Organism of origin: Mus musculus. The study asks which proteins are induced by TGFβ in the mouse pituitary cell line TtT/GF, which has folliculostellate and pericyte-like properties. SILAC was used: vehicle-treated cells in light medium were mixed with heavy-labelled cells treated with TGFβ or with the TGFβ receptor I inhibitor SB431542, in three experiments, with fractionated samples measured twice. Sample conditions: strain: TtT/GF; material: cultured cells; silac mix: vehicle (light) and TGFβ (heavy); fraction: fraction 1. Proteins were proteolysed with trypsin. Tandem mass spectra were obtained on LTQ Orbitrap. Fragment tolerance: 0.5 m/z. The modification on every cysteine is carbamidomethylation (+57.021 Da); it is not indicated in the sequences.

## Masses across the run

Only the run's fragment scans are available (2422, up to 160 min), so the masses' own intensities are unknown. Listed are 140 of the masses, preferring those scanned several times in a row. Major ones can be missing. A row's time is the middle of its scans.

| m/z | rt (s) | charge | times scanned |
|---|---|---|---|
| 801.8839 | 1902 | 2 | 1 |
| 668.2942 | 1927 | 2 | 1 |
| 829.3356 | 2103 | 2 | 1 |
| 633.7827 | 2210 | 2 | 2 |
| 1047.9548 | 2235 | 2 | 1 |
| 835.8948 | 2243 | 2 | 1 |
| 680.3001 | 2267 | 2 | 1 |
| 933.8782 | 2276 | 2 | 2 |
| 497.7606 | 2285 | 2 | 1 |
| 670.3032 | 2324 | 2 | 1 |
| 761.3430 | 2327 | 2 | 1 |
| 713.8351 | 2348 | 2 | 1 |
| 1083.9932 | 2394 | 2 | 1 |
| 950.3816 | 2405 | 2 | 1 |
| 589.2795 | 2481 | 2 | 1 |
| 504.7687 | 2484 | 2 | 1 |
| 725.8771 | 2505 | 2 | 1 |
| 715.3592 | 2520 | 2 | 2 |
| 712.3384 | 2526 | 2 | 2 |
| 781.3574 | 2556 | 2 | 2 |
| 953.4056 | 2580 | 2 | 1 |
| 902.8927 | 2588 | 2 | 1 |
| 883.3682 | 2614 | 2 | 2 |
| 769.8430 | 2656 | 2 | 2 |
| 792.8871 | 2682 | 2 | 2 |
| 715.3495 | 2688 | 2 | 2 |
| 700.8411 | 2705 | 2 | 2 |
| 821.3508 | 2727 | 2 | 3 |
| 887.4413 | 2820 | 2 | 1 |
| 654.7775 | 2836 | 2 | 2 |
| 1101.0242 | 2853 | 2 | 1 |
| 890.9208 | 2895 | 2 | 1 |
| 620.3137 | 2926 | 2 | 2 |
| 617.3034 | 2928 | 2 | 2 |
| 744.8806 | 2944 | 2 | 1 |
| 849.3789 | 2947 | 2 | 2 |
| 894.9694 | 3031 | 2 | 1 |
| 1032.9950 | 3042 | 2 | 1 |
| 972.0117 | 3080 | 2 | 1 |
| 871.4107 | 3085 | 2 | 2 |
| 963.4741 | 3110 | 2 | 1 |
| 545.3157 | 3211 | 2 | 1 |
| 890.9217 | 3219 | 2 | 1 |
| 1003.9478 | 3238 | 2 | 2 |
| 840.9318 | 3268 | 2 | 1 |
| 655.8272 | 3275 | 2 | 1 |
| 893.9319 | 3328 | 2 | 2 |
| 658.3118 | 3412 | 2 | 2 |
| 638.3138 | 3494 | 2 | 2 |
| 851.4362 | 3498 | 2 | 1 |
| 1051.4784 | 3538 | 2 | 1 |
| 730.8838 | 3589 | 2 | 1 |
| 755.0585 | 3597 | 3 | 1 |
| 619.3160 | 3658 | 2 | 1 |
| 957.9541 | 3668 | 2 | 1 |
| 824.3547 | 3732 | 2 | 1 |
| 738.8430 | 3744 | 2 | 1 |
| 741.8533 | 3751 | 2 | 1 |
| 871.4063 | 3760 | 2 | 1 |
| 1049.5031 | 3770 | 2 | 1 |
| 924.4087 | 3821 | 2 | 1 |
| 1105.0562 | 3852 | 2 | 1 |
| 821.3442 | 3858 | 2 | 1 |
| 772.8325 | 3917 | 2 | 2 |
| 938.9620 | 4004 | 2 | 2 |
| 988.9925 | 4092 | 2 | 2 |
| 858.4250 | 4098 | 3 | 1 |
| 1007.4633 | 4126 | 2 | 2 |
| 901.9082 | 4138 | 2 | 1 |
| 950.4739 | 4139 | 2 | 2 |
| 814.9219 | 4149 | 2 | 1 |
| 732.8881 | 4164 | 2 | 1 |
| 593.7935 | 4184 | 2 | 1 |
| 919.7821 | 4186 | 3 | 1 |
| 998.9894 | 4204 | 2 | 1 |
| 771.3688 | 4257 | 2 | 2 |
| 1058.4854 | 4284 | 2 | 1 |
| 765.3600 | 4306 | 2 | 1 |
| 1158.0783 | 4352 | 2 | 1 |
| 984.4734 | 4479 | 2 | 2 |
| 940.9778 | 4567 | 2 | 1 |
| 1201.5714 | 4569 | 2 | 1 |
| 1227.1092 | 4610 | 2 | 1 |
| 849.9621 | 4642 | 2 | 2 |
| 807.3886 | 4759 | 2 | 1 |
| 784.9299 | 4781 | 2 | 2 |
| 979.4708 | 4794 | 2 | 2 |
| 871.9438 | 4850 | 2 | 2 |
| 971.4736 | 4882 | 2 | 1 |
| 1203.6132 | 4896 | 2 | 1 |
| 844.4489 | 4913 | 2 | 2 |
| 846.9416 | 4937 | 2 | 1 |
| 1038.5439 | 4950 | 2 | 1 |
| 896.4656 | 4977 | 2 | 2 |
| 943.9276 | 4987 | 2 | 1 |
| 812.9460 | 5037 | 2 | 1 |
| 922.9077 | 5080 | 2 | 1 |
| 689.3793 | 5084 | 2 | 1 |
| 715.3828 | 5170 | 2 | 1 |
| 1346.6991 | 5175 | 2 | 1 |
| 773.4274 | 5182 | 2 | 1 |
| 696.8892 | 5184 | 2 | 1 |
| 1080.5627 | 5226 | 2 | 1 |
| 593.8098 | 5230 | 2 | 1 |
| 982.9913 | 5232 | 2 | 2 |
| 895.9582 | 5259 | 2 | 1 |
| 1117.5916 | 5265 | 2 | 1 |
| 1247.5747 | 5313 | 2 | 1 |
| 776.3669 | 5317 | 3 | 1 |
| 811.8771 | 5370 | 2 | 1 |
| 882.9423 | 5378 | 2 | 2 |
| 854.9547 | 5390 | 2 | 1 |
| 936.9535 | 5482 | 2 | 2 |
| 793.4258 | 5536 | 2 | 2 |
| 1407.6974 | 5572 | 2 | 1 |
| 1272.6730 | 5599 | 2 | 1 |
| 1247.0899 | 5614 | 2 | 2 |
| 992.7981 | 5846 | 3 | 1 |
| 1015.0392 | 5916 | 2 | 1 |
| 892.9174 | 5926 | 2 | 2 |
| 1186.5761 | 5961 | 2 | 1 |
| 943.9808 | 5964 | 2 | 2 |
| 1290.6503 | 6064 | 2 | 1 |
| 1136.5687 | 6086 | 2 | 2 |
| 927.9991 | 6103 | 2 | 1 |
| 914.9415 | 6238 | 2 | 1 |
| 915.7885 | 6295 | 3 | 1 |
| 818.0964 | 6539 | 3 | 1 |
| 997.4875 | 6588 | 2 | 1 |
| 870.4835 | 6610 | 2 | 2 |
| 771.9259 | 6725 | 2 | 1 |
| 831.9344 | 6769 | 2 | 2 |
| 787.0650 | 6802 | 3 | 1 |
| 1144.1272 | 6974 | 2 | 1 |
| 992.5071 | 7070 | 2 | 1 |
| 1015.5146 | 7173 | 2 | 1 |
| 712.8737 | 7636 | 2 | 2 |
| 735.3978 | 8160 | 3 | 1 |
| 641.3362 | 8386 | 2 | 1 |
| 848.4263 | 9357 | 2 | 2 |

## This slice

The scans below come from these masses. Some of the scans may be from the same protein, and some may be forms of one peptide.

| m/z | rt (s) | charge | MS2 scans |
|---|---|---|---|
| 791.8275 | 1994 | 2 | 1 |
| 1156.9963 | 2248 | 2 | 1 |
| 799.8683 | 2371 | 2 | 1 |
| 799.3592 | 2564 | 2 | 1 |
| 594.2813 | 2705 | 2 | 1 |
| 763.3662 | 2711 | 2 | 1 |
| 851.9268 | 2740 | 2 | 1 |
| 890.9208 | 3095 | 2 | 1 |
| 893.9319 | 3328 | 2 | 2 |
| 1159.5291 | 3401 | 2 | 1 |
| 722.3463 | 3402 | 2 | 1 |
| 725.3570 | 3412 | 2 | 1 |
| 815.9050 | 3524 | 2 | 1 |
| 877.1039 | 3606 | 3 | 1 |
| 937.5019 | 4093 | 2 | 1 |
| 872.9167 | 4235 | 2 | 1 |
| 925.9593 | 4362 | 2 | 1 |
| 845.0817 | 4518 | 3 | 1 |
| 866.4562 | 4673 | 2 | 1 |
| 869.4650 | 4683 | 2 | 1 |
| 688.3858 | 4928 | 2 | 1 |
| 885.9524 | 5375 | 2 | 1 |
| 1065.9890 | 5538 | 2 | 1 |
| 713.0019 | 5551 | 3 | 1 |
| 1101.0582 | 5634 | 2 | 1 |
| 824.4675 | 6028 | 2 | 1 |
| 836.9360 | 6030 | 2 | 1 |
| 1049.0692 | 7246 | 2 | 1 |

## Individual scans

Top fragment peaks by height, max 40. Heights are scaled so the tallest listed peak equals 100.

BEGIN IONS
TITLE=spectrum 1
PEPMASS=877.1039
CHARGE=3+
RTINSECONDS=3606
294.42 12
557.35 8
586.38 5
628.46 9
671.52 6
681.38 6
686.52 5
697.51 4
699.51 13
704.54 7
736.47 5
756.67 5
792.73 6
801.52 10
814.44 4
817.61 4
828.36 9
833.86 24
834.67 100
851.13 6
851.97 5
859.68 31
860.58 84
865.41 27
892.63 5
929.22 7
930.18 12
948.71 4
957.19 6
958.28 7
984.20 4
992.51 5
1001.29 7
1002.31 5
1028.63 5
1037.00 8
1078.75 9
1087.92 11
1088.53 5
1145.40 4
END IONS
Annotated peaks:
- 557.35: y(5)
- 628.46: y(6) +A
- 699.51: y(7) +A
- 828.36: y(8) +E
- 1028.63: y(10) +VT
- 958.28: y(18)²⁺
- 671.52: b(12)²⁺
- 801.52: b(14)²⁺ +EM
- 851.13: b(15)²⁺ +V
- 1037.00: b(19)²⁺
- 1087.92: b(20)²⁺ +T
- 1145.40: b(21)²⁺ +D
- 681.38: y(7)-H2O
- 892.63: b(16)-H2O²⁺
- 957.19: b(17)-H2O²⁺
- 1078.75: b(20)-H2O²⁺
Proposed sequence: EVEDELGPK(+6)PQLEMVTEAATDTSK(+6)
ID confidence: fairly confident
Protein: Lon protease homolog, mitochondrial (Lonp1, Q8CGK3)

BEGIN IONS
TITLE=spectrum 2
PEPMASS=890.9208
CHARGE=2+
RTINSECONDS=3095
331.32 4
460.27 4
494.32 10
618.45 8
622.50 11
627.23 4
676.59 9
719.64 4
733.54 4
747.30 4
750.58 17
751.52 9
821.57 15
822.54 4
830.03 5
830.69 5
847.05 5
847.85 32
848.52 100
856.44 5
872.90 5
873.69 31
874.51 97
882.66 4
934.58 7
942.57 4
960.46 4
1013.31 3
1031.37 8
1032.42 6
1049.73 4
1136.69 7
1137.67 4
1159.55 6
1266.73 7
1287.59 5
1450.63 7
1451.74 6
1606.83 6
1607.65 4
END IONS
Annotated peaks:
- 331.32: y(3) +GVR
- 494.32: y(4) +Y
- 622.50: y(5) +Q
- 750.58: y(6) +Q
- 821.57: y(7) +A
- 934.58: y(8) +L
- 1049.73: y(9) +D
- 1136.69: y(10) +S
- 960.46: b(9)
- 1031.37: b(10) +A
- 1159.55: b(11) +Q
- 1287.59: b(12) +Q
- 1450.63: b(13) +Y
- 1606.83: b(15) +GV
- 733.54: y(6)-NH3
- 627.23: b(6)-H2O
- 942.57: b(9)-H2O
- 1013.31: b(10)-H2O
- 751.52: y(6)+i
- 822.54: y(7)+i
- 1032.42: b(10)+i
- 1137.67: y(10)+i
- 1451.74: b(13)+i
- 1607.65: b(15)+i
Proposed sequence: VDATEESDLAQQYGVR
ID confidence: confident
Protein: Protein disulfide-isomerase (P4hb, P09103)

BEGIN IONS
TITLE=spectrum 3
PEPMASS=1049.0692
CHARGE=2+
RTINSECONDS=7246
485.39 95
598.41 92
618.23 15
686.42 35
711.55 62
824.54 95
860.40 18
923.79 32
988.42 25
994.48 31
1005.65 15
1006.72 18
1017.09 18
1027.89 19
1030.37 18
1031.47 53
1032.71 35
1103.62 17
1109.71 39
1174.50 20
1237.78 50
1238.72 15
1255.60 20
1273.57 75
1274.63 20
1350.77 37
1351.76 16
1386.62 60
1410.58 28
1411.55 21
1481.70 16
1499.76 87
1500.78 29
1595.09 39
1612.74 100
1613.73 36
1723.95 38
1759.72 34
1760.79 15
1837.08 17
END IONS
Annotated peaks:
- 485.39: y(4)
- 598.41: y(5) +L
- 711.55: y(6) +L
- 824.54: y(7) +L
- 923.79: y(8) +V
- 994.48: y(9) +A
- 1109.71: y(10) +D
- 1237.78: y(11) +Q
- 1350.77: y(12) +L
- 1595.09: y(14) +DE
- 1723.95: y(15) +E
- 1837.08: y(16) +L
- 618.23: b(5)
- 860.40: b(7) +EL
- 988.42: b(8) +Q
- 1103.62: b(9) +D
- 1174.50: b(10) +A
- 1273.57: b(11) +V
- 1386.62: b(12) +L
- 1499.76: b(13) +L
- 1612.74: b(14) +L
- 1759.72: b(15) +F
- 1255.60: b(11)-H2O
- 1481.70: b(13)-H2O
- 1238.72: y(11)+i
- 1274.63: b(11)+i
- 1351.76: y(12)+i
- 1500.78: b(13)+i
- 1613.73: b(14)+i
- 1760.79: b(15)+i
Proposed sequence: M(ox)LLEDELQDAVLLLFANK(+6)
ID confidence: confident
Protein: ADP-ribosylation factor 4 (Arf4, P61750)

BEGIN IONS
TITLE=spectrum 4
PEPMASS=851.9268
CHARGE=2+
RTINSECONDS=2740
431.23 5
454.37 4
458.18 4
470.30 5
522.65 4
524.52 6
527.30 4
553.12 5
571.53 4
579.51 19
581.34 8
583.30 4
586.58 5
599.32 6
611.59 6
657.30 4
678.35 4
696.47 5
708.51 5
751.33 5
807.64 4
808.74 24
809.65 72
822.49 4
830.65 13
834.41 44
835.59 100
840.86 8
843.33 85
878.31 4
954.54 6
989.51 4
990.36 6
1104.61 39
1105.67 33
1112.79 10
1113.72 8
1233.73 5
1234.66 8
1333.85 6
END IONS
Annotated peaks:
- 579.51: y(5)
- 708.51: y(6) +E
- 1104.61: y(10)
- 553.12: y(10)²⁺
- 1233.73: y(11) +E
- 470.30: b(4)
- 599.32: b(5) +E
- 696.47: b(6) +P
- 989.51: y(9)-H2O
- 581.34: b(5)-H2O
- 678.35: b(6)-H2O
- 1333.85: b(12)-NH3
- 571.53: a(5)
- 843.33: precursor-H2O²⁺
- 1105.67: y(10)+i
Proposed sequence: QLEVEPEGLEPEAEK(+6)
ID confidence: leaning
Protein: Lon protease homolog, mitochondrial (Lonp1, Q8CGK3), if the peptide is right

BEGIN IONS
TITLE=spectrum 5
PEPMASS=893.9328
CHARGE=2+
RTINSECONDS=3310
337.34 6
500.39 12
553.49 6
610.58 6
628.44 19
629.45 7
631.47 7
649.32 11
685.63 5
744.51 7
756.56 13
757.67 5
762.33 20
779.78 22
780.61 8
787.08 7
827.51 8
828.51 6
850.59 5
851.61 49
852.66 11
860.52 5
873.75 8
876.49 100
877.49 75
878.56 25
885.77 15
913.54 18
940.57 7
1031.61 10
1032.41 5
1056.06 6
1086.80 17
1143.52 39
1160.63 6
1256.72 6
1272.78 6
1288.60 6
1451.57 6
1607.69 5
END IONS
Compared with scan 2, the neutral mass is about 6.02 Da heavier. Recurring here: that scan's b(10). Shifted by that mass: that scan's y(3) to 337.34, y(4) to 500.39, y(5) to 628.44, y(6) to 756.56, y(7) to 827.51.
Annotated peaks:
- 337.34: y(3) +GVR(+6)
- 500.39: y(4) +Y
- 628.44: y(5) +Q
- 756.56: y(6) +Q
- 827.51: y(7) +A
- 940.57: y(8) +L
- 787.08: y(14)²⁺
- 1031.61: b(10)
- 885.77: precursor-NH3²⁺
- 629.45: y(5)+i
- 757.67: y(6)+i
Proposed sequence: VDATEESDLAQQYGVR(+6)
ID confidence: fairly confident
Protein: Protein disulfide-isomerase (P4hb, P09103)

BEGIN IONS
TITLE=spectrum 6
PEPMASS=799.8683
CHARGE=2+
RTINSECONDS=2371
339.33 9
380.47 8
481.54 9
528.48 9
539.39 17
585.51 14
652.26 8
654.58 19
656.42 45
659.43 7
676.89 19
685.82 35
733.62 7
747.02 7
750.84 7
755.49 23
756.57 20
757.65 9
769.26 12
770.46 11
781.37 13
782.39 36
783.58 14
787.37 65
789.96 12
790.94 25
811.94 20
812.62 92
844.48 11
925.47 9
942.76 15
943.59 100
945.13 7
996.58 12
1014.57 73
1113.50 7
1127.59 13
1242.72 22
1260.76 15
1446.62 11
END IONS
Annotated peaks:
- 539.39: y(5)
- 654.58: y(6) +D
- 755.49: y(7) +T
- 812.62: y(8) +G
- 943.59: y(9) +M
- 1014.57: y(10) +A
- 1127.59: y(11) +L
- 1242.72: y(12) +D
- 685.82: y(13)²⁺ +Q
- 585.51: b(5)
- 656.42: b(6) +A
- 787.37: b(7) +M
- 844.48: b(8) +G
- 1260.76: b(12)
- 1446.62: b(14) +GE
- 925.47: y(9)-H2O
- 996.58: y(10)-H2O
- 676.89: y(13)-H2O²⁺
- 1113.50: b(11)-H2O
- 339.33: y(3) or b(3)-H2O
- 790.94: precursor-H2O²⁺
Proposed sequence: VEQDLAMGTDAEGEK(+6)
ID confidence: confident
Protein: Syntaxin-binding protein 1 (Stxbp1, O08599)

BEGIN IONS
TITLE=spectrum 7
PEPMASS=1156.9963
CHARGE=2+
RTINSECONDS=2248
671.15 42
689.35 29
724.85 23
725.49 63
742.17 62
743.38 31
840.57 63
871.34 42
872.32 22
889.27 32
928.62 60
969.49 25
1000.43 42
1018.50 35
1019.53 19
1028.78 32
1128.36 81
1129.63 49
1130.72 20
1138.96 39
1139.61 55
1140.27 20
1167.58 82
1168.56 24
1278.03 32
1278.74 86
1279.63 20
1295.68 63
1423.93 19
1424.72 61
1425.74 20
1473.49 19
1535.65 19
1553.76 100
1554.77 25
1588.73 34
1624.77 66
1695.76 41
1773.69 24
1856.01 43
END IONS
Annotated peaks:
- 725.49: y(7)
- 840.57: y(8) +D
- 969.49: y(9) +E
- 1167.58: y(11) +PT
- 1295.68: y(12) +Q
- 1424.72: y(13) +E
- 1553.76: y(14) +E
- 1624.77: y(15) +A
- 1695.76: y(16) +A
- 1856.01: y(17) +C
- 928.62: y(17)²⁺
- 1028.78: y(19)²⁺ +SI
- 689.35: b(6)
- 1018.50: b(9) +AEE
- 1588.73: b(14)
- 1773.69: b(16) +GQ
- 1535.65: y(14)-H2O
- 1000.43: b(9)-H2O
- 1019.53: b(9)+i
- 1168.56: y(11)+i
- 1425.74: y(13)+i
- 1554.77: y(14)+i
Proposed sequence: EQSICAAEEQPTEDGQSDANK(+6)
ID confidence: confident
Protein: Translocation protein SEC63 homolog (Sec63, Q8VHE0)

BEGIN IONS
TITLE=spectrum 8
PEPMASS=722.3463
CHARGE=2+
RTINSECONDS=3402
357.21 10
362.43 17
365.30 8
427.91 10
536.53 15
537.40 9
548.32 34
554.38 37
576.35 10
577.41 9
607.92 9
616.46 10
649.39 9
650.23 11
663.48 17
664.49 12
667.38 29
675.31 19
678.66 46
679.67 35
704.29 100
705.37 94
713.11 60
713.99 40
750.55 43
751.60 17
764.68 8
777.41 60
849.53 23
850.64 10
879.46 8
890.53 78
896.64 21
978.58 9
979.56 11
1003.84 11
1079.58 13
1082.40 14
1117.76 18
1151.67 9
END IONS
Annotated peaks:
- 362.43: y(3) +SQK
- 548.32: y(4) +W
- 663.48: y(5) +D
- 777.41: y(6) +N
- 890.53: y(7) +L
- 1003.84: y(8) +L
- 1117.76: y(9) +N
- 616.46: y(10)²⁺ +N
- 554.38: b(5)
- 667.38: b(6) +L
- 896.64: b(8) +ND
- 536.53: b(5)-H2O
- 649.39: b(6)-H2O
- 764.68: b(7)-NH3
- 879.46: b(8)-NH3
- 1151.67: b(10)-H2O
- 713.11: precursor-H2O²⁺
Proposed sequence: DPNNLLNDWSQK
ID confidence: confident
Protein: 26S proteasome non-ATPase regulatory subunit 12 (Psmd12, Q9D8W5)

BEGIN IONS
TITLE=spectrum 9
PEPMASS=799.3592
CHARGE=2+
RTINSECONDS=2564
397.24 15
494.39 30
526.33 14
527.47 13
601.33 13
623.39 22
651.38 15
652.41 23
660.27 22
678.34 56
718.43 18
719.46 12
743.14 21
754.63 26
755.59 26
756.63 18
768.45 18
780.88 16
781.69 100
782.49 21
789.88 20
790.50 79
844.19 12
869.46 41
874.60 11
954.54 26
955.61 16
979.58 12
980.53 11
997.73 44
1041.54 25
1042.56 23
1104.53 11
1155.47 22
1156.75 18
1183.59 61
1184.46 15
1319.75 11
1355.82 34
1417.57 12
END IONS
Annotated peaks:
- 494.39: y(4)
- 623.39: y(5) +E
- 869.46: y(7) +DM
- 997.73: y(8) +Q
- 1183.59: y(10) +GE
- 1355.82: y(12) +GD
- 678.34: y(12)²⁺
- 743.14: y(13)²⁺ +E
- 601.33: b(6)
- 1104.53: b(10)
- 1417.57: b(13) +EIA
- 979.58: y(8)-H2O
- 397.24: b(4)-H2O
- 790.50: precursor-H2O²⁺
- 1184.46: y(10)+i
Proposed sequence: IEGDGEQDMEEIAR(+6)
ID confidence: confident
Protein: Caldesmon 1 (Cald1, E9QA15)

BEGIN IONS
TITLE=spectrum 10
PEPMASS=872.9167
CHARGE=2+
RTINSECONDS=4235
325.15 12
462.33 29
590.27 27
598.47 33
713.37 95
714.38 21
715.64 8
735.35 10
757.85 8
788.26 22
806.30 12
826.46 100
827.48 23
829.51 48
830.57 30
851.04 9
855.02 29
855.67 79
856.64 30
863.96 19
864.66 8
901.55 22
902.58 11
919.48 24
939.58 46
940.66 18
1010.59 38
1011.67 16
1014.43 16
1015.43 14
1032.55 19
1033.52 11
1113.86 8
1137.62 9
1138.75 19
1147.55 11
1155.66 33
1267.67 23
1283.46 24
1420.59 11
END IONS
Annotated peaks:
- 325.15: y(3) +GSR(+6)
- 598.47: y(5) +CL
- 713.37: y(6) +D
- 826.46: y(7) +I
- 939.58: y(8) +I
- 1010.59: y(9) +A
- 1138.75: y(10) +Q
- 1267.67: y(11) +E
- 735.35: b(7)
- 806.30: b(8) +A
- 919.48: b(9) +I
- 1032.55: b(10) +I
- 1147.55: b(11) +D
- 1420.59: b(13) +CL
- 590.27: b(6)-NH3
- 901.55: b(9)-H2O
- 863.96: precursor-H2O²⁺
- 714.38: y(6)+i
- 827.48: y(7)+i
- 902.58: b(9)-H2O+i
- 940.66: y(8)+i
- 1011.67: y(9)+i
- 1033.52: b(10)+i
Proposed sequence: GFGTDEQAIIDCLGSR(+6)
ID confidence: confident
Protein: Annexin A11 (Anxa11, P97384)

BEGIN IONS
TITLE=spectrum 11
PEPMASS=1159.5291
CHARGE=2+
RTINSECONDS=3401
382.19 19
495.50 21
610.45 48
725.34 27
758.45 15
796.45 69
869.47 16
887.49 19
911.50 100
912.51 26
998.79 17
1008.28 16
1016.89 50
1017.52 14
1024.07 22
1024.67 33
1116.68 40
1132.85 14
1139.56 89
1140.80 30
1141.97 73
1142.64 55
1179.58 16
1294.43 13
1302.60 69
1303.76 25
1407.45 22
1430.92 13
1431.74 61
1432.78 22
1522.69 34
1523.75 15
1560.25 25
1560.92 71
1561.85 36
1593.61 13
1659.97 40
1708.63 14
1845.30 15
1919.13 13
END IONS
Annotated peaks:
- 382.19: y(3) +NSR(+6)
- 495.50: y(4) +I
- 610.45: y(5) +D
- 725.34: y(6) +D
- 796.45: y(7) +A
- 911.50: y(8) +D
- 1024.67: y(9) +L
- 1139.56: y(10) +D
- 1302.60: y(11) +Y
- 1431.74: y(12) +E
- 1560.92: y(13) +E
- 1659.97: y(14) +V
- 1016.89: y(18)²⁺
- 758.45: b(7)
- 887.49: b(8) +E
- 1179.58: b(10) +EY
- 1294.43: b(11) +D
- 1407.45: b(12) +L
- 1522.69: b(13) +D
- 1593.61: b(14) +A
- 1708.63: b(15) +D
- 1008.28: y(18)-H2O²⁺
- 869.47: b(8)-H2O
- 912.51: y(8)+i
- 1303.76: y(11)+i
- 1432.78: y(12)+i
- 1523.75: b(13)+i
- 1561.85: y(13)+i
Proposed sequence: VWTSGQVEEYDLDADDINSR(+6)
ID confidence: confident
Protein: Aquaporin-1 (Aqp1, Q02013)

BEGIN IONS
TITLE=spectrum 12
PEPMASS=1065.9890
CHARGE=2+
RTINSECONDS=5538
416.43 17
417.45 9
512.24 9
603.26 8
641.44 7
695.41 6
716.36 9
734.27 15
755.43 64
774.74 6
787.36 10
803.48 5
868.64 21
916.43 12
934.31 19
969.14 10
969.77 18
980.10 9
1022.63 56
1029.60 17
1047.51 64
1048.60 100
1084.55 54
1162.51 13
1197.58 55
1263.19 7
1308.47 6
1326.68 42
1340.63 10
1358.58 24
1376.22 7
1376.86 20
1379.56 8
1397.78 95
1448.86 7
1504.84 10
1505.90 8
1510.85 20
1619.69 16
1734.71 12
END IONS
Annotated peaks:
- 512.24: y(4)
- 641.44: y(5) +E
- 755.43: y(6) +N
- 868.64: y(7) +L
- 969.77: y(8) +T
- 1084.55: y(9) +D
- 1197.58: y(10) +L
- 1326.68: y(11) +E
- 1397.78: y(12) +A
- 1510.85: y(13) +I
- 980.10: y(17)²⁺
- 734.27: b(7)
- 934.31: b(9) +AE
- 1047.51: b(10) +L
- 1162.51: b(11) +D
- 1376.86: b(13) +TL
- 1619.69: b(15) +NE
- 1734.71: b(16) +D
- 1308.47: y(11)-H2O
- 1379.56: y(12)-H2O
- 603.26: b(6)-H2O
- 716.36: b(7)-H2O
- 787.36: b(8)-H2O
- 916.43: b(9)-H2O
- 1029.60: b(10)-H2O
- 1358.58: b(13)-H2O
Proposed sequence: TAFDDAIAELDTLNEDSYK
ID confidence: confident
Protein: 14-3-3 protein gamma (Ywhag, P61982)

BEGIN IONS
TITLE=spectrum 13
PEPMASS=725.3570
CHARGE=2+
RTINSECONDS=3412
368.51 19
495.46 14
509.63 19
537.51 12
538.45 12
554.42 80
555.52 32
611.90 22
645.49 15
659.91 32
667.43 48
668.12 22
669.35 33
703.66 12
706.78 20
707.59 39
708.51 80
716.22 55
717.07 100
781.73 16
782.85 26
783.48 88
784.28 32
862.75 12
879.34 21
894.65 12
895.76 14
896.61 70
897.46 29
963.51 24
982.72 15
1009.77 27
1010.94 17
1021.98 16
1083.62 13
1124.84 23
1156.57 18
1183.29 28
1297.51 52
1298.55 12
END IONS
Against scan 8, the neutral mass is about 6.02 Da heavier. The peaks in common include scan 8's b(6). Moved by the same mass: that scan's y(3) to 368.51, y(5) to 669.35, y(6) to 783.48, y(7) to 896.61, y(8) to 1009.77.
Annotated peaks:
- 368.51: y(3) +SQK(+6)
- 669.35: y(5) +DW
- 783.48: y(6) +N
- 896.61: y(7) +L
- 1009.77: y(8) +L
- 668.12: y(11)²⁺ +PNN
- 667.43: b(6)
- 781.73: b(7) +N
- 1297.51: b(11)
- 537.51: b(5)-NH3 or y(4)-NH3
- 554.42: y(4) or b(5)
- 716.22: precursor-H2O²⁺
- 784.28: y(6)+i
- 897.46: y(7)+i
- 1010.94: y(8)+i
- 1298.55: b(11)+i
Proposed sequence: DPNNLLNDWSQK(+6)
ID confidence: confident
Protein: 26S proteasome non-ATPase regulatory subunit 12 (Psmd12, Q9D8W5)

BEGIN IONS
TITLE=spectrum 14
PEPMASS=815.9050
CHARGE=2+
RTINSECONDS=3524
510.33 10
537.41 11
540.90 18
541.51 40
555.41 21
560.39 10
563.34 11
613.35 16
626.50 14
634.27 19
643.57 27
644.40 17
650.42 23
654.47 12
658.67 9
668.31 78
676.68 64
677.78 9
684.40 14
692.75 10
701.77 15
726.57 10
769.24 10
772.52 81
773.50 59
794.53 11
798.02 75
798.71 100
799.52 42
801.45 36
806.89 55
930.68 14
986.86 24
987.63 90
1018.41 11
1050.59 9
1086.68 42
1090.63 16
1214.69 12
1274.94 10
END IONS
Annotated peaks:
- 541.51: y(5)
- 654.47: y(6) +L
- 801.45: y(7) +F
- 930.68: y(8) +E
- 987.63: y(9) +G
- 1086.68: y(10) +V
- 1214.69: y(11) +Q
- 658.67: y(12)²⁺ +T
- 1090.63: b(10)
- 626.50: b(6)-H2O
- 684.40: b(7)-NH3
- 806.89: precursor-H2O²⁺
Proposed sequence: LDSTQVGEFLGDSTR(+6)
ID confidence: confident
Protein: Brefeldin A-inhibited guanine nucleotide-exchange protein 2 (Arfgef2, A2A5R2)

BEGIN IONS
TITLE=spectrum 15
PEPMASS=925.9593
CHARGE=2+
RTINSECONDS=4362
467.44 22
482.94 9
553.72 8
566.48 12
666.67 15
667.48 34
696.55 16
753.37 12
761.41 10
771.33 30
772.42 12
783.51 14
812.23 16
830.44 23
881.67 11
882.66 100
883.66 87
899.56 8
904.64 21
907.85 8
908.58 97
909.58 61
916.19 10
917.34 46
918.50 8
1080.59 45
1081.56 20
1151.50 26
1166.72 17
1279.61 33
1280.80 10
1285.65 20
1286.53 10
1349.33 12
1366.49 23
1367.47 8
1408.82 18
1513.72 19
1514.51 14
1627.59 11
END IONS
Annotated peaks:
- 467.44: y(4)
- 566.48: y(5) +V
- 667.48: y(6) +T
- 830.44: y(7) +Y
- 1080.59: y(9) +YS
- 1151.50: y(10) +A
- 1279.61: y(11) +Q
- 1408.82: y(12) +E
- 761.41: y(13)²⁺ +L
- 812.23: y(14)²⁺ +T
- 771.33: b(7)
- 1285.65: b(11)
- 1513.72: b(13) +VE
- 1627.59: b(14) +N
- 899.56: y(8)-H2O
- 753.37: b(7)-H2O
- 772.42: b(7)+i
- 1081.56: y(9)+i
- 1280.80: y(11)+i
- 1286.53: b(11)+i
Proposed sequence: DLTLEQAYSYTVENAK(+6)
ID confidence: confident
Protein: Tryptophan--tRNA ligase, cytoplasmic (Wars1, P32921)

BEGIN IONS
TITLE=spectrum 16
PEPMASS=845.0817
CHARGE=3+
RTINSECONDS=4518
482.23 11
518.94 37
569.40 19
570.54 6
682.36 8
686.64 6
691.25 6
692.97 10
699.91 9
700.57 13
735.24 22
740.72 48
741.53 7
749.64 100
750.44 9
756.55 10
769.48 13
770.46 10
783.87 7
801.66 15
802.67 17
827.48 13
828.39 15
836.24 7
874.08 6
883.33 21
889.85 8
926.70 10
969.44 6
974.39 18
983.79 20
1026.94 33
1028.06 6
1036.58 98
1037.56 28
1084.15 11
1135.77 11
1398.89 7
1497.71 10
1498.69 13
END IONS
Annotated peaks:
- 482.23: y(4)
- 569.40: y(5) +S
- 682.36: y(6) +L
- 769.48: y(7) +S
- 1036.58: y(10) +PVA
- 518.94: y(10)²⁺
- 1135.77: y(11) +V
- 783.87: y(15)²⁺
- 889.85: y(17)²⁺ +PD
- 756.55: b(6)
- 1398.89: b(12)
- 699.91: b(12)²⁺
- 1497.71: b(13) +V
- 749.64: b(13)²⁺
- 883.33: b(16)²⁺ +PVA
- 926.70: b(17)²⁺ +S
- 1026.94: b(19)²⁺ +LS
- 1084.15: b(20)²⁺ +D
- 874.08: b(16)-H2O²⁺
- 570.54: y(5)+i
Proposed sequence: FNDEHIPDSPFVVPVASLSDDAR(+6)
ID confidence: fairly confident
Protein: Filamin-C (Flnc, Q8VHX6)

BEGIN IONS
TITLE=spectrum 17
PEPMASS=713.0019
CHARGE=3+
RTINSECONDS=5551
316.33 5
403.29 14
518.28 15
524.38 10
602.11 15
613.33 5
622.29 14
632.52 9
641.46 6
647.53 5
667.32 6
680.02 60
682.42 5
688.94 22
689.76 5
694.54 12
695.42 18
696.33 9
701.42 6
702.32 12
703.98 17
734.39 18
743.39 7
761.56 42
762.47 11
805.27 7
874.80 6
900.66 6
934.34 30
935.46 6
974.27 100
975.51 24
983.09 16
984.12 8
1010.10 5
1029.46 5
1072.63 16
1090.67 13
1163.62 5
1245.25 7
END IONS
Compared with scan 12, this peptide measures about 6.02 Da heavier. The peaks in common include scan 12's b(7) and b(9). Shifted by that mass, divided by the ion's charge: that scan's y(4) to 518.28, y(5) to 647.53, y(6) to 761.56, y(9) to 1090.67, y(17)²⁺ to 983.09.
Annotated peaks:
- 316.33: y(2) +YK(+6)
- 403.29: y(3) +S
- 518.28: y(4) +D
- 647.53: y(5) +E
- 761.56: y(6) +N
- 1090.67: y(9) +DTL
- 602.11: y(10)²⁺ +L
- 702.32: y(12)²⁺ +AE
- 983.09: y(17)²⁺
- 734.39: b(7)
- 805.27: b(8) +A
- 934.34: b(9) +E
- 524.38: b(10)²⁺ +L
- 632.52: b(12)²⁺ +DT
- 688.94: b(13)²⁺ +L
- 743.39: y(6)-H2O
- 900.66: y(16)-H2O²⁺
- 974.27: y(17)-H2O²⁺
- 1029.46: b(10)-H2O
- 680.02: b(13)-H2O²⁺
- 762.47: y(6)+i
- 935.46: b(9)+i
Proposed sequence: TAFDDAIAELDTLNEDSYK(+6)
ID confidence: confident
Protein: 14-3-3 protein gamma (Ywhag, P61982)

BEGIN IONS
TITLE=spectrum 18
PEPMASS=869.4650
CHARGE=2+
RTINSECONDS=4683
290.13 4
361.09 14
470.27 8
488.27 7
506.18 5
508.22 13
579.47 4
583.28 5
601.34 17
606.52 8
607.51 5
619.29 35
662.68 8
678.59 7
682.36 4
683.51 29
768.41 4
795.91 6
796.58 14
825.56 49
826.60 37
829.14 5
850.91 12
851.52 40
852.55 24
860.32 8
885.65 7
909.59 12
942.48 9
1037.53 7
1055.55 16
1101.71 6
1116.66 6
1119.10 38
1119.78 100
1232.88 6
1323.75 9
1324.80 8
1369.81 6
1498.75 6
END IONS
Annotated peaks:
- 683.51: y(6)
- 796.58: y(7) +L
- 909.59: y(8) +L
- 1119.78: y(10) +PL
- 1232.88: y(11) +I
- 768.41: y(14)²⁺ +TSD
- 506.18: b(5)
- 619.29: b(6) +I
- 942.48: b(9) +PLL
- 1055.55: b(10) +L
- 1369.81: b(13) +SQV
- 1498.75: b(14) +E
- 579.47: y(5)-NH3
- 1101.71: y(10)-H2O
- 488.27: b(5)-H2O
- 601.34: b(6)-H2O
- 1037.53: b(10)-H2O
- 860.32: precursor-H2O²⁺
Proposed sequence: SDTSDIPLLLSQVESK(+6)
ID confidence: confident
Protein: Protein FAM98B (Fam98b, Q80VD1)

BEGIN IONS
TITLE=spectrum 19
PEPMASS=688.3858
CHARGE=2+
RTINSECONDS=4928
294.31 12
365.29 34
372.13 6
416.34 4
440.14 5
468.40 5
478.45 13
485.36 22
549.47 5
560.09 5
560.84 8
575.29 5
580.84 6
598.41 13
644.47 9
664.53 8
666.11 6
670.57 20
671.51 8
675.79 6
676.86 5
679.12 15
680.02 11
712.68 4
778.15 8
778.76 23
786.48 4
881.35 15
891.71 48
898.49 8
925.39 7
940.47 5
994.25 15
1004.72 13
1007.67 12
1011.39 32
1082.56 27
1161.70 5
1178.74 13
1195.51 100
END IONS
Annotated peaks:
- 294.31: y(2) +IR(+6)
- 365.29: y(3) +A
- 478.45: y(4) +L
- 549.47: y(5) +A
- 664.53: y(6) +D
- 891.71: y(8) +LN
- 1004.72: y(9) +L
- 560.09: y(10)²⁺ +N
- 372.13: b(4)
- 485.36: b(5) +L
- 598.41: b(6) +L
- 898.49: b(9) +NDA
- 1082.56: b(11) +LA
- 468.40: b(5)-NH3
- 1178.74: b(12)-NH3
Proposed sequence: DAANLLNDALAIR(+6)
ID confidence: confident
Protein: Kinesin light chain 1 (Klc1, O88447)

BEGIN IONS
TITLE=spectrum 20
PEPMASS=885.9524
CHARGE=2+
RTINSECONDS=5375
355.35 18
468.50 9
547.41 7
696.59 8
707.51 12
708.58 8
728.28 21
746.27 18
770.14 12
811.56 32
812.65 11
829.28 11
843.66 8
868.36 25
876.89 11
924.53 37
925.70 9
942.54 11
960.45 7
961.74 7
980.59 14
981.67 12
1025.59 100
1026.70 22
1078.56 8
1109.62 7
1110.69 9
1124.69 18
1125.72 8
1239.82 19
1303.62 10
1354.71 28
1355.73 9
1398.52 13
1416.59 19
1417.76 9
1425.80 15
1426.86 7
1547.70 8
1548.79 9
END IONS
Annotated peaks:
- 355.35: y(3) +MAK(+6)
- 468.50: y(4) +I
- 696.59: y(6) +DL
- 811.56: y(7) +D
- 924.53: y(8) +L
- 1025.59: y(9) +T
- 1124.69: y(10) +V
- 1239.82: y(11) +D
- 1354.71: y(12) +D
- 1425.80: y(13) +A
- 770.14: y(14)²⁺ +L
- 746.27: b(7)
- 960.45: b(9) +TL
- 1303.62: b(12) +DDL
- 1416.59: b(13) +I
- 1547.70: b(14) +M
- 728.28: b(7)-H2O
- 829.28: b(8)-H2O
- 942.54: b(9)-H2O
- 1398.52: b(13)-H2O
- 876.89: precursor-H2O²⁺
- 812.65: y(7)+i
- 925.70: y(8)+i
- 1026.70: y(9)+i
- 1125.72: y(10)+i
- 1355.73: y(12)+i
- 1417.76: b(13)+i
- 1426.86: y(13)+i
- 1548.79: b(14)+i
Proposed sequence: MTLADDVTLDDLIMAK(+6)
ID confidence: confident
Protein: 26S proteasome regulatory subunit 4 (Psmc1, P62192)

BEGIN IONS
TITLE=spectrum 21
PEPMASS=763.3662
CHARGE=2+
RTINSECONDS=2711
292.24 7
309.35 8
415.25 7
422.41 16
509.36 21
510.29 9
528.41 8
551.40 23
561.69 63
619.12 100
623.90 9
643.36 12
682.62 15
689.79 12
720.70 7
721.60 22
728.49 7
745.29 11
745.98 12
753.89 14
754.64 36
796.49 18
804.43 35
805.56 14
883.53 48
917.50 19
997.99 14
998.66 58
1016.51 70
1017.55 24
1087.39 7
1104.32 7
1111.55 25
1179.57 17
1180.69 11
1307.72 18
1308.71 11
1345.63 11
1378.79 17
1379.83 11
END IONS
Annotated peaks:
- 309.35: y(2) +QR(+6)
- 422.41: y(3) +L
- 551.40: y(4) +E
- 682.62: y(5) +M
- 796.49: y(6) +N
- 883.53: y(7) +S
- 998.66: y(8) +D
- 1111.55: y(9) +L
- 415.25: b(4)
- 528.41: b(5) +L
- 643.36: b(6) +D
- 1104.32: b(10)
- 1345.63: b(12) +LQ
- 292.24: y(2)-NH3
- 1087.39: b(10)-NH3
- 754.64: precursor-H2O²⁺
Proposed sequence: IGDELDSNMELQR(+6)
ID confidence: confident
Protein: Apoptosis regulator BAX (Bax, Q07813)

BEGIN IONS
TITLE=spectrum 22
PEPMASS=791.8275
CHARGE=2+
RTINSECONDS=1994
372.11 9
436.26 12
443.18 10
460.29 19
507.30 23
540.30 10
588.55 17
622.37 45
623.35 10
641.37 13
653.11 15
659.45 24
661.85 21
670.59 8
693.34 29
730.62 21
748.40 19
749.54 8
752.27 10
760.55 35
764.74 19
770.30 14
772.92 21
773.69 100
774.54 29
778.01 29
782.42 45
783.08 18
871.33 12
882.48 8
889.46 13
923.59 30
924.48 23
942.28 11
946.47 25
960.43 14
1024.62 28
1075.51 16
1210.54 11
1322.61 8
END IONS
Annotated peaks:
- 460.29: y(4)
- 588.55: y(5) +Q
- 659.45: y(6) +A
- 760.55: y(7) +T
- 889.46: y(8) +E
- 946.47: y(9) +G
- 1075.51: y(10) +E
- 1322.61: y(12) +SC
- 661.85: y(12)²⁺
- 641.37: y(6)-H2O
- 782.42: precursor-H2O²⁺
Proposed sequence: MESCEGETAQGLDR
ID confidence: confident
Protein: MKIAA3013 protein (Scaf11, Q6ZPE9)

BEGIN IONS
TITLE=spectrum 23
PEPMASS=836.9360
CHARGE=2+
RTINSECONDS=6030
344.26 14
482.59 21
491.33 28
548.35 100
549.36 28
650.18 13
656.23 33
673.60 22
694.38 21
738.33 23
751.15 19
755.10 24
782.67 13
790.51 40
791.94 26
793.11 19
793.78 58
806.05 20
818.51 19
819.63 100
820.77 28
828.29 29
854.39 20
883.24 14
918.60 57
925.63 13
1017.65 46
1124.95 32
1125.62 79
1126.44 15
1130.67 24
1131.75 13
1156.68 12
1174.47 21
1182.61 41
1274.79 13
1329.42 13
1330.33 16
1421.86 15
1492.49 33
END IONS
Annotated peaks:
- 344.26: y(2) +YR(+6)
- 491.33: y(3) +F
- 548.35: y(4) +G
- 790.51: y(6) +EL
- 918.60: y(7) +Q
- 1017.65: y(8) +V
- 1130.67: y(9) +L
- 656.23: b(6)
- 1125.62: b(10)
- 1182.61: b(11) +G
- 738.33: b(7)-NH3
- 828.29: precursor-H2O²⁺
- 549.36: y(4)+i
- 1126.44: b(10)+i
- 1131.75: y(9)+i
Proposed sequence: DEINALVQELGFYR(+6)
ID confidence: confident
Protein: Selenoprotein M (Selenom, Q8VHC3)

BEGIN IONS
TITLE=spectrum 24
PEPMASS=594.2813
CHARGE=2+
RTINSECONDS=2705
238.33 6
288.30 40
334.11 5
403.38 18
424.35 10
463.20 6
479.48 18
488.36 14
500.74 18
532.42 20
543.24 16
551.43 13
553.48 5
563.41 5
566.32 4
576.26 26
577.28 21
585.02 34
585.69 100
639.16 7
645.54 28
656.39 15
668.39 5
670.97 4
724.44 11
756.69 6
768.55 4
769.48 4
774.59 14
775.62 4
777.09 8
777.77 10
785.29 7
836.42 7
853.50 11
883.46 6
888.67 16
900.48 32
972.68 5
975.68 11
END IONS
Annotated peaks:
- 288.30: y(2) +LR
- 403.38: y(3) +D
- 532.42: y(4) +E
- 645.54: y(5) +L
- 774.59: y(6) +E
- 888.67: y(7) +N
- 975.68: y(8) +S
- 488.36: y(8)²⁺
- 543.24: b(5)
- 656.39: b(6) +L
- 900.48: b(8) +ED
- 479.48: y(8)-H2O²⁺
- 768.55: b(7)-NH3
- 883.46: b(8)-NH3
- 585.69: precursor-H2O²⁺
- 775.62: y(6)+i
Proposed sequence: DPSNELEDLR
ID confidence: confident
Protein: Nesprin-3 (Syne3, Q4FZC9)

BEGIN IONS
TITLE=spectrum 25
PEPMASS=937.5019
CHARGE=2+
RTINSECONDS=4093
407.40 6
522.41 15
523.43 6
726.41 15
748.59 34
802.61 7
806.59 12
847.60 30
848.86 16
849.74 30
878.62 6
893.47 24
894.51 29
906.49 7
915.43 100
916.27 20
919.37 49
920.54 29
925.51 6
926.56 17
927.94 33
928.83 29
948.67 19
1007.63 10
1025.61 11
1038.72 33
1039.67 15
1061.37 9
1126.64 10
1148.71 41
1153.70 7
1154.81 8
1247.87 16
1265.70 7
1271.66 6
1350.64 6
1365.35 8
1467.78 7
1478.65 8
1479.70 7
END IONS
Annotated peaks:
- 407.40: y(3) +ILR(+6)
- 522.41: y(4) +D
- 748.59: y(6) +PE
- 849.74: y(7) +T
- 948.67: y(8) +V
- 1148.71: y(10) +SI
- 1247.87: y(11) +V
- 806.59: y(14)²⁺ +DDK(+6)
- 726.41: b(6)
- 926.56: b(8) +SI
- 1025.61: b(9) +V
- 1126.64: b(10) +T
- 1467.78: b(13) +PED
- 847.60: b(15)²⁺ +IL
- 1007.63: b(9)-H2O
- 523.43: y(4)+i
Proposed sequence: FDDDK(+6)VSIVTPEDILR(+6)
ID confidence: confident
Protein: Ubiquitin carboxyl-terminal hydrolase 14 (Usp14, Q9JMA1)

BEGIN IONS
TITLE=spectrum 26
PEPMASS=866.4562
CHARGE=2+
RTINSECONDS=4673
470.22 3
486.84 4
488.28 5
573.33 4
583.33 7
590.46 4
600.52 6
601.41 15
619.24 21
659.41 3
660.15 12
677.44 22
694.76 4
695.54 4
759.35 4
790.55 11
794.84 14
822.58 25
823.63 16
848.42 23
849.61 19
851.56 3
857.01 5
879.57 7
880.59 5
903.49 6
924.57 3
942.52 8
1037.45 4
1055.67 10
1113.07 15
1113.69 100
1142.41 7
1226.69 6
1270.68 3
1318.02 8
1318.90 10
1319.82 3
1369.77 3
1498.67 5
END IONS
Compared with scan 18, the neutral mass is about 6.02 Da lighter. The peaks in common include scan 18's b(6), b(9), b(10), b(13) and b(14). Shifted by that mass: that scan's y(6) to 677.44, y(7) to 790.55, y(8) to 903.49, y(10) to 1113.69, y(11) to 1226.69.
Annotated peaks:
- 590.46: y(5)
- 677.44: y(6) +S
- 790.55: y(7) +L
- 903.49: y(8) +L
- 1113.69: y(10) +PL
- 1226.69: y(11) +I
- 619.24: b(6)
- 942.52: b(9) +PLL
- 1055.67: b(10) +L
- 1142.41: b(11) +S
- 1270.68: b(12) +Q
- 1369.77: b(13) +V
- 1498.67: b(14) +E
- 573.33: y(5)-NH3
- 659.41: y(6)-H2O
- 488.28: b(5)-H2O
- 601.41: b(6)-H2O
- 924.57: b(9)-H2O
- 1037.45: b(10)-H2O
Proposed sequence: SDTSDIPLLLSQVESK
ID confidence: confident
Protein: Protein FAM98B (Fam98b, Q80VD1)

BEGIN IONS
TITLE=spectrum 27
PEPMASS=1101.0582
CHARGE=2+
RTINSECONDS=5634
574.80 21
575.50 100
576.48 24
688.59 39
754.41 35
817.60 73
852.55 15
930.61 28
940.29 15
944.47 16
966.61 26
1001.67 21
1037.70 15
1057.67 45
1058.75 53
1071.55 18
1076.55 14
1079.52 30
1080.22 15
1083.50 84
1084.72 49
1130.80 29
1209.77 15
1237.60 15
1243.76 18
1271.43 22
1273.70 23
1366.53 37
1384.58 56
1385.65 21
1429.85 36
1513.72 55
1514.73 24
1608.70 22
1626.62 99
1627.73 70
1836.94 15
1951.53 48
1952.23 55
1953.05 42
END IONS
Annotated peaks:
- 575.50: y(5)
- 688.59: y(6) +L
- 817.60: y(7) +E
- 930.61: y(8) +I
- 1001.67: y(9) +A
- 1130.80: y(10) +E
- 1243.76: y(11) +I
- 1429.85: y(13) +GE
- 1071.55: b(9)
- 1271.43: b(11) +EA
- 1384.58: b(12) +I
- 1513.72: b(13) +E
- 1626.62: b(14) +L
- 1836.94: b(16) +PI
- 754.41: b(6)-H2O
- 940.29: b(8)-H2O
- 1608.70: b(14)-H2O
- 576.48: y(5)+i
- 1385.65: b(12)+i
- 1514.73: b(13)+i
- 1627.73: b(14)+i
Proposed sequence: EYFGQFGEIEAIELPIDPK(+6)
ID confidence: confident
Protein: Heterogeneous nuclear ribonucleoprotein A/B (Hnrnpab, Q99020)

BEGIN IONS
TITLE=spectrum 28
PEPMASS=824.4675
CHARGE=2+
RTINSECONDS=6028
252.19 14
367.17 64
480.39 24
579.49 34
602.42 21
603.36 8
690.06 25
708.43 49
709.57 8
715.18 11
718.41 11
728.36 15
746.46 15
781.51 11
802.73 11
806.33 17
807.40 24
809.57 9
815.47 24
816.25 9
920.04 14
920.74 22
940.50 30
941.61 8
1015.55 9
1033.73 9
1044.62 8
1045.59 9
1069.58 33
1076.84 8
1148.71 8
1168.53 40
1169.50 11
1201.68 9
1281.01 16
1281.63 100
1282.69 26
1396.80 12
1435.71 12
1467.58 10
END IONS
Annotated peaks:
- 252.19: y(2) +AR(+6)
- 367.17: y(3) +D
- 480.39: y(4) +L
- 579.49: y(5) +V
- 708.43: y(6) +E
- 920.74: y(8) +VL
- 1033.73: y(9) +I
- 1148.71: y(10) +D
- 1435.71: y(13) +EAS
- 718.41: y(13)²⁺
- 728.36: b(7)
- 940.50: b(9) +VL
- 1069.58: b(10) +E
- 1168.53: b(11) +V
- 1281.63: b(12) +L
- 1396.80: b(13) +D
- 1015.55: y(9)-H2O
- 815.47: precursor-H2O²⁺
- 709.57: y(6)+i
- 941.61: b(9)+i
- 1169.50: b(11)+i
- 1282.69: b(12)+i
Proposed sequence: VIEASDIVLEVLDAR(+6)
ID confidence: confident
Protein: Guanine nucleotide-binding protein-like 3 (Gnl3, Q8CI11)

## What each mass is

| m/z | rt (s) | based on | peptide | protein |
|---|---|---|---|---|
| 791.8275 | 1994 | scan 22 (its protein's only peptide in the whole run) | MESCEGETAQGLDR | Scaf11 (rests on one peptide) |
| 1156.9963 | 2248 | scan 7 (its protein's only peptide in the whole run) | EQSICAAEEQPTEDGQSDANK(+6) | Sec63 (rests on one peptide) |
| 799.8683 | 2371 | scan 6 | VEQDLAMGTDAEGEK(+6) | Stxbp1 |
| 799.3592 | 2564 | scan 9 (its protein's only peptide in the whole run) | IEGDGEQDMEEIAR(+6) | Cald1 (rests on one peptide) |
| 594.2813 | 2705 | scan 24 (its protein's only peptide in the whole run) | DPSNELEDLR | Syne3 (rests on one peptide) |
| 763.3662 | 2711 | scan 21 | IGDELDSNMELQR(+6) | Bax |
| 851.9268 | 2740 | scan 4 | QLEVEPEGLEPEAEK(+6) (uncertain) | Lonp1, if the peptide is right |
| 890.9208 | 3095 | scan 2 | VDATEESDLAQQYGVR | P4hb |
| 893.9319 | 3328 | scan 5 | VDATEESDLAQQYGVR(+6) | P4hb |
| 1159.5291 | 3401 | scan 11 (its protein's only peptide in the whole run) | VWTSGQVEEYDLDADDINSR(+6) | Aqp1 (rests on one peptide) |
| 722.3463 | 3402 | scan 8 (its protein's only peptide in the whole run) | DPNNLLNDWSQK | Psmd12 (rests on one peptide) |
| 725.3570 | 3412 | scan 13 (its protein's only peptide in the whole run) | DPNNLLNDWSQK(+6) | Psmd12 (rests on one peptide) |
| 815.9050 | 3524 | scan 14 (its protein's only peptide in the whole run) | LDSTQVGEFLGDSTR(+6) | Arfgef2 (rests on one peptide) |
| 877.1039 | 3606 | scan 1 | EVEDELGPK(+6)PQLEMVTEAATDTSK(+6) | Lonp1 |
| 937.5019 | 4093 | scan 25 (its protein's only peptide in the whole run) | FDDDK(+6)VSIVTPEDILR(+6) | Usp14 (rests on one peptide) |
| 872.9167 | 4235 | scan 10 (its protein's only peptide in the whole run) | GFGTDEQAIIDCLGSR(+6) | Anxa11 (rests on one peptide) |
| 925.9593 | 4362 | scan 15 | DLTLEQAYSYTVENAK(+6) | Wars1 |
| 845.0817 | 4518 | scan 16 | FNDEHIPDSPFVVPVASLSDDAR(+6) | Flnc |
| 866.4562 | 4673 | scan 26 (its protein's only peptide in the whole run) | SDTSDIPLLLSQVESK | Fam98b (rests on one peptide) |
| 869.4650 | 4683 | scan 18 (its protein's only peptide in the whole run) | SDTSDIPLLLSQVESK(+6) | Fam98b (rests on one peptide) |
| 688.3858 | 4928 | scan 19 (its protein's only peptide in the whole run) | DAANLLNDALAIR(+6) | Klc1 (rests on one peptide) |
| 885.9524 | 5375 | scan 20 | MTLADDVTLDDLIMAK(+6) | Psmc1 |
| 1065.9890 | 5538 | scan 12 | TAFDDAIAELDTLNEDSYK | Ywhag |
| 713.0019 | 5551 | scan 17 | TAFDDAIAELDTLNEDSYK(+6) | Ywhag |
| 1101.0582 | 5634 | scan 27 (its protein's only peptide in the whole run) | EYFGQFGEIEAIELPIDPK(+6) | Hnrnpab (rests on one peptide) |
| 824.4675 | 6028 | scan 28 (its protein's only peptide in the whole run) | VIEASDIVLEVLDAR(+6) | Gnl3 (rests on one peptide) |
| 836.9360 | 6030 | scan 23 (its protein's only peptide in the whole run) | DEINALVQELGFYR(+6) | Selenom (rests on one peptide) |
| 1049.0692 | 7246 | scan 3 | M(ox)LLEDELQDAVLLLFANK(+6) | Arf4 |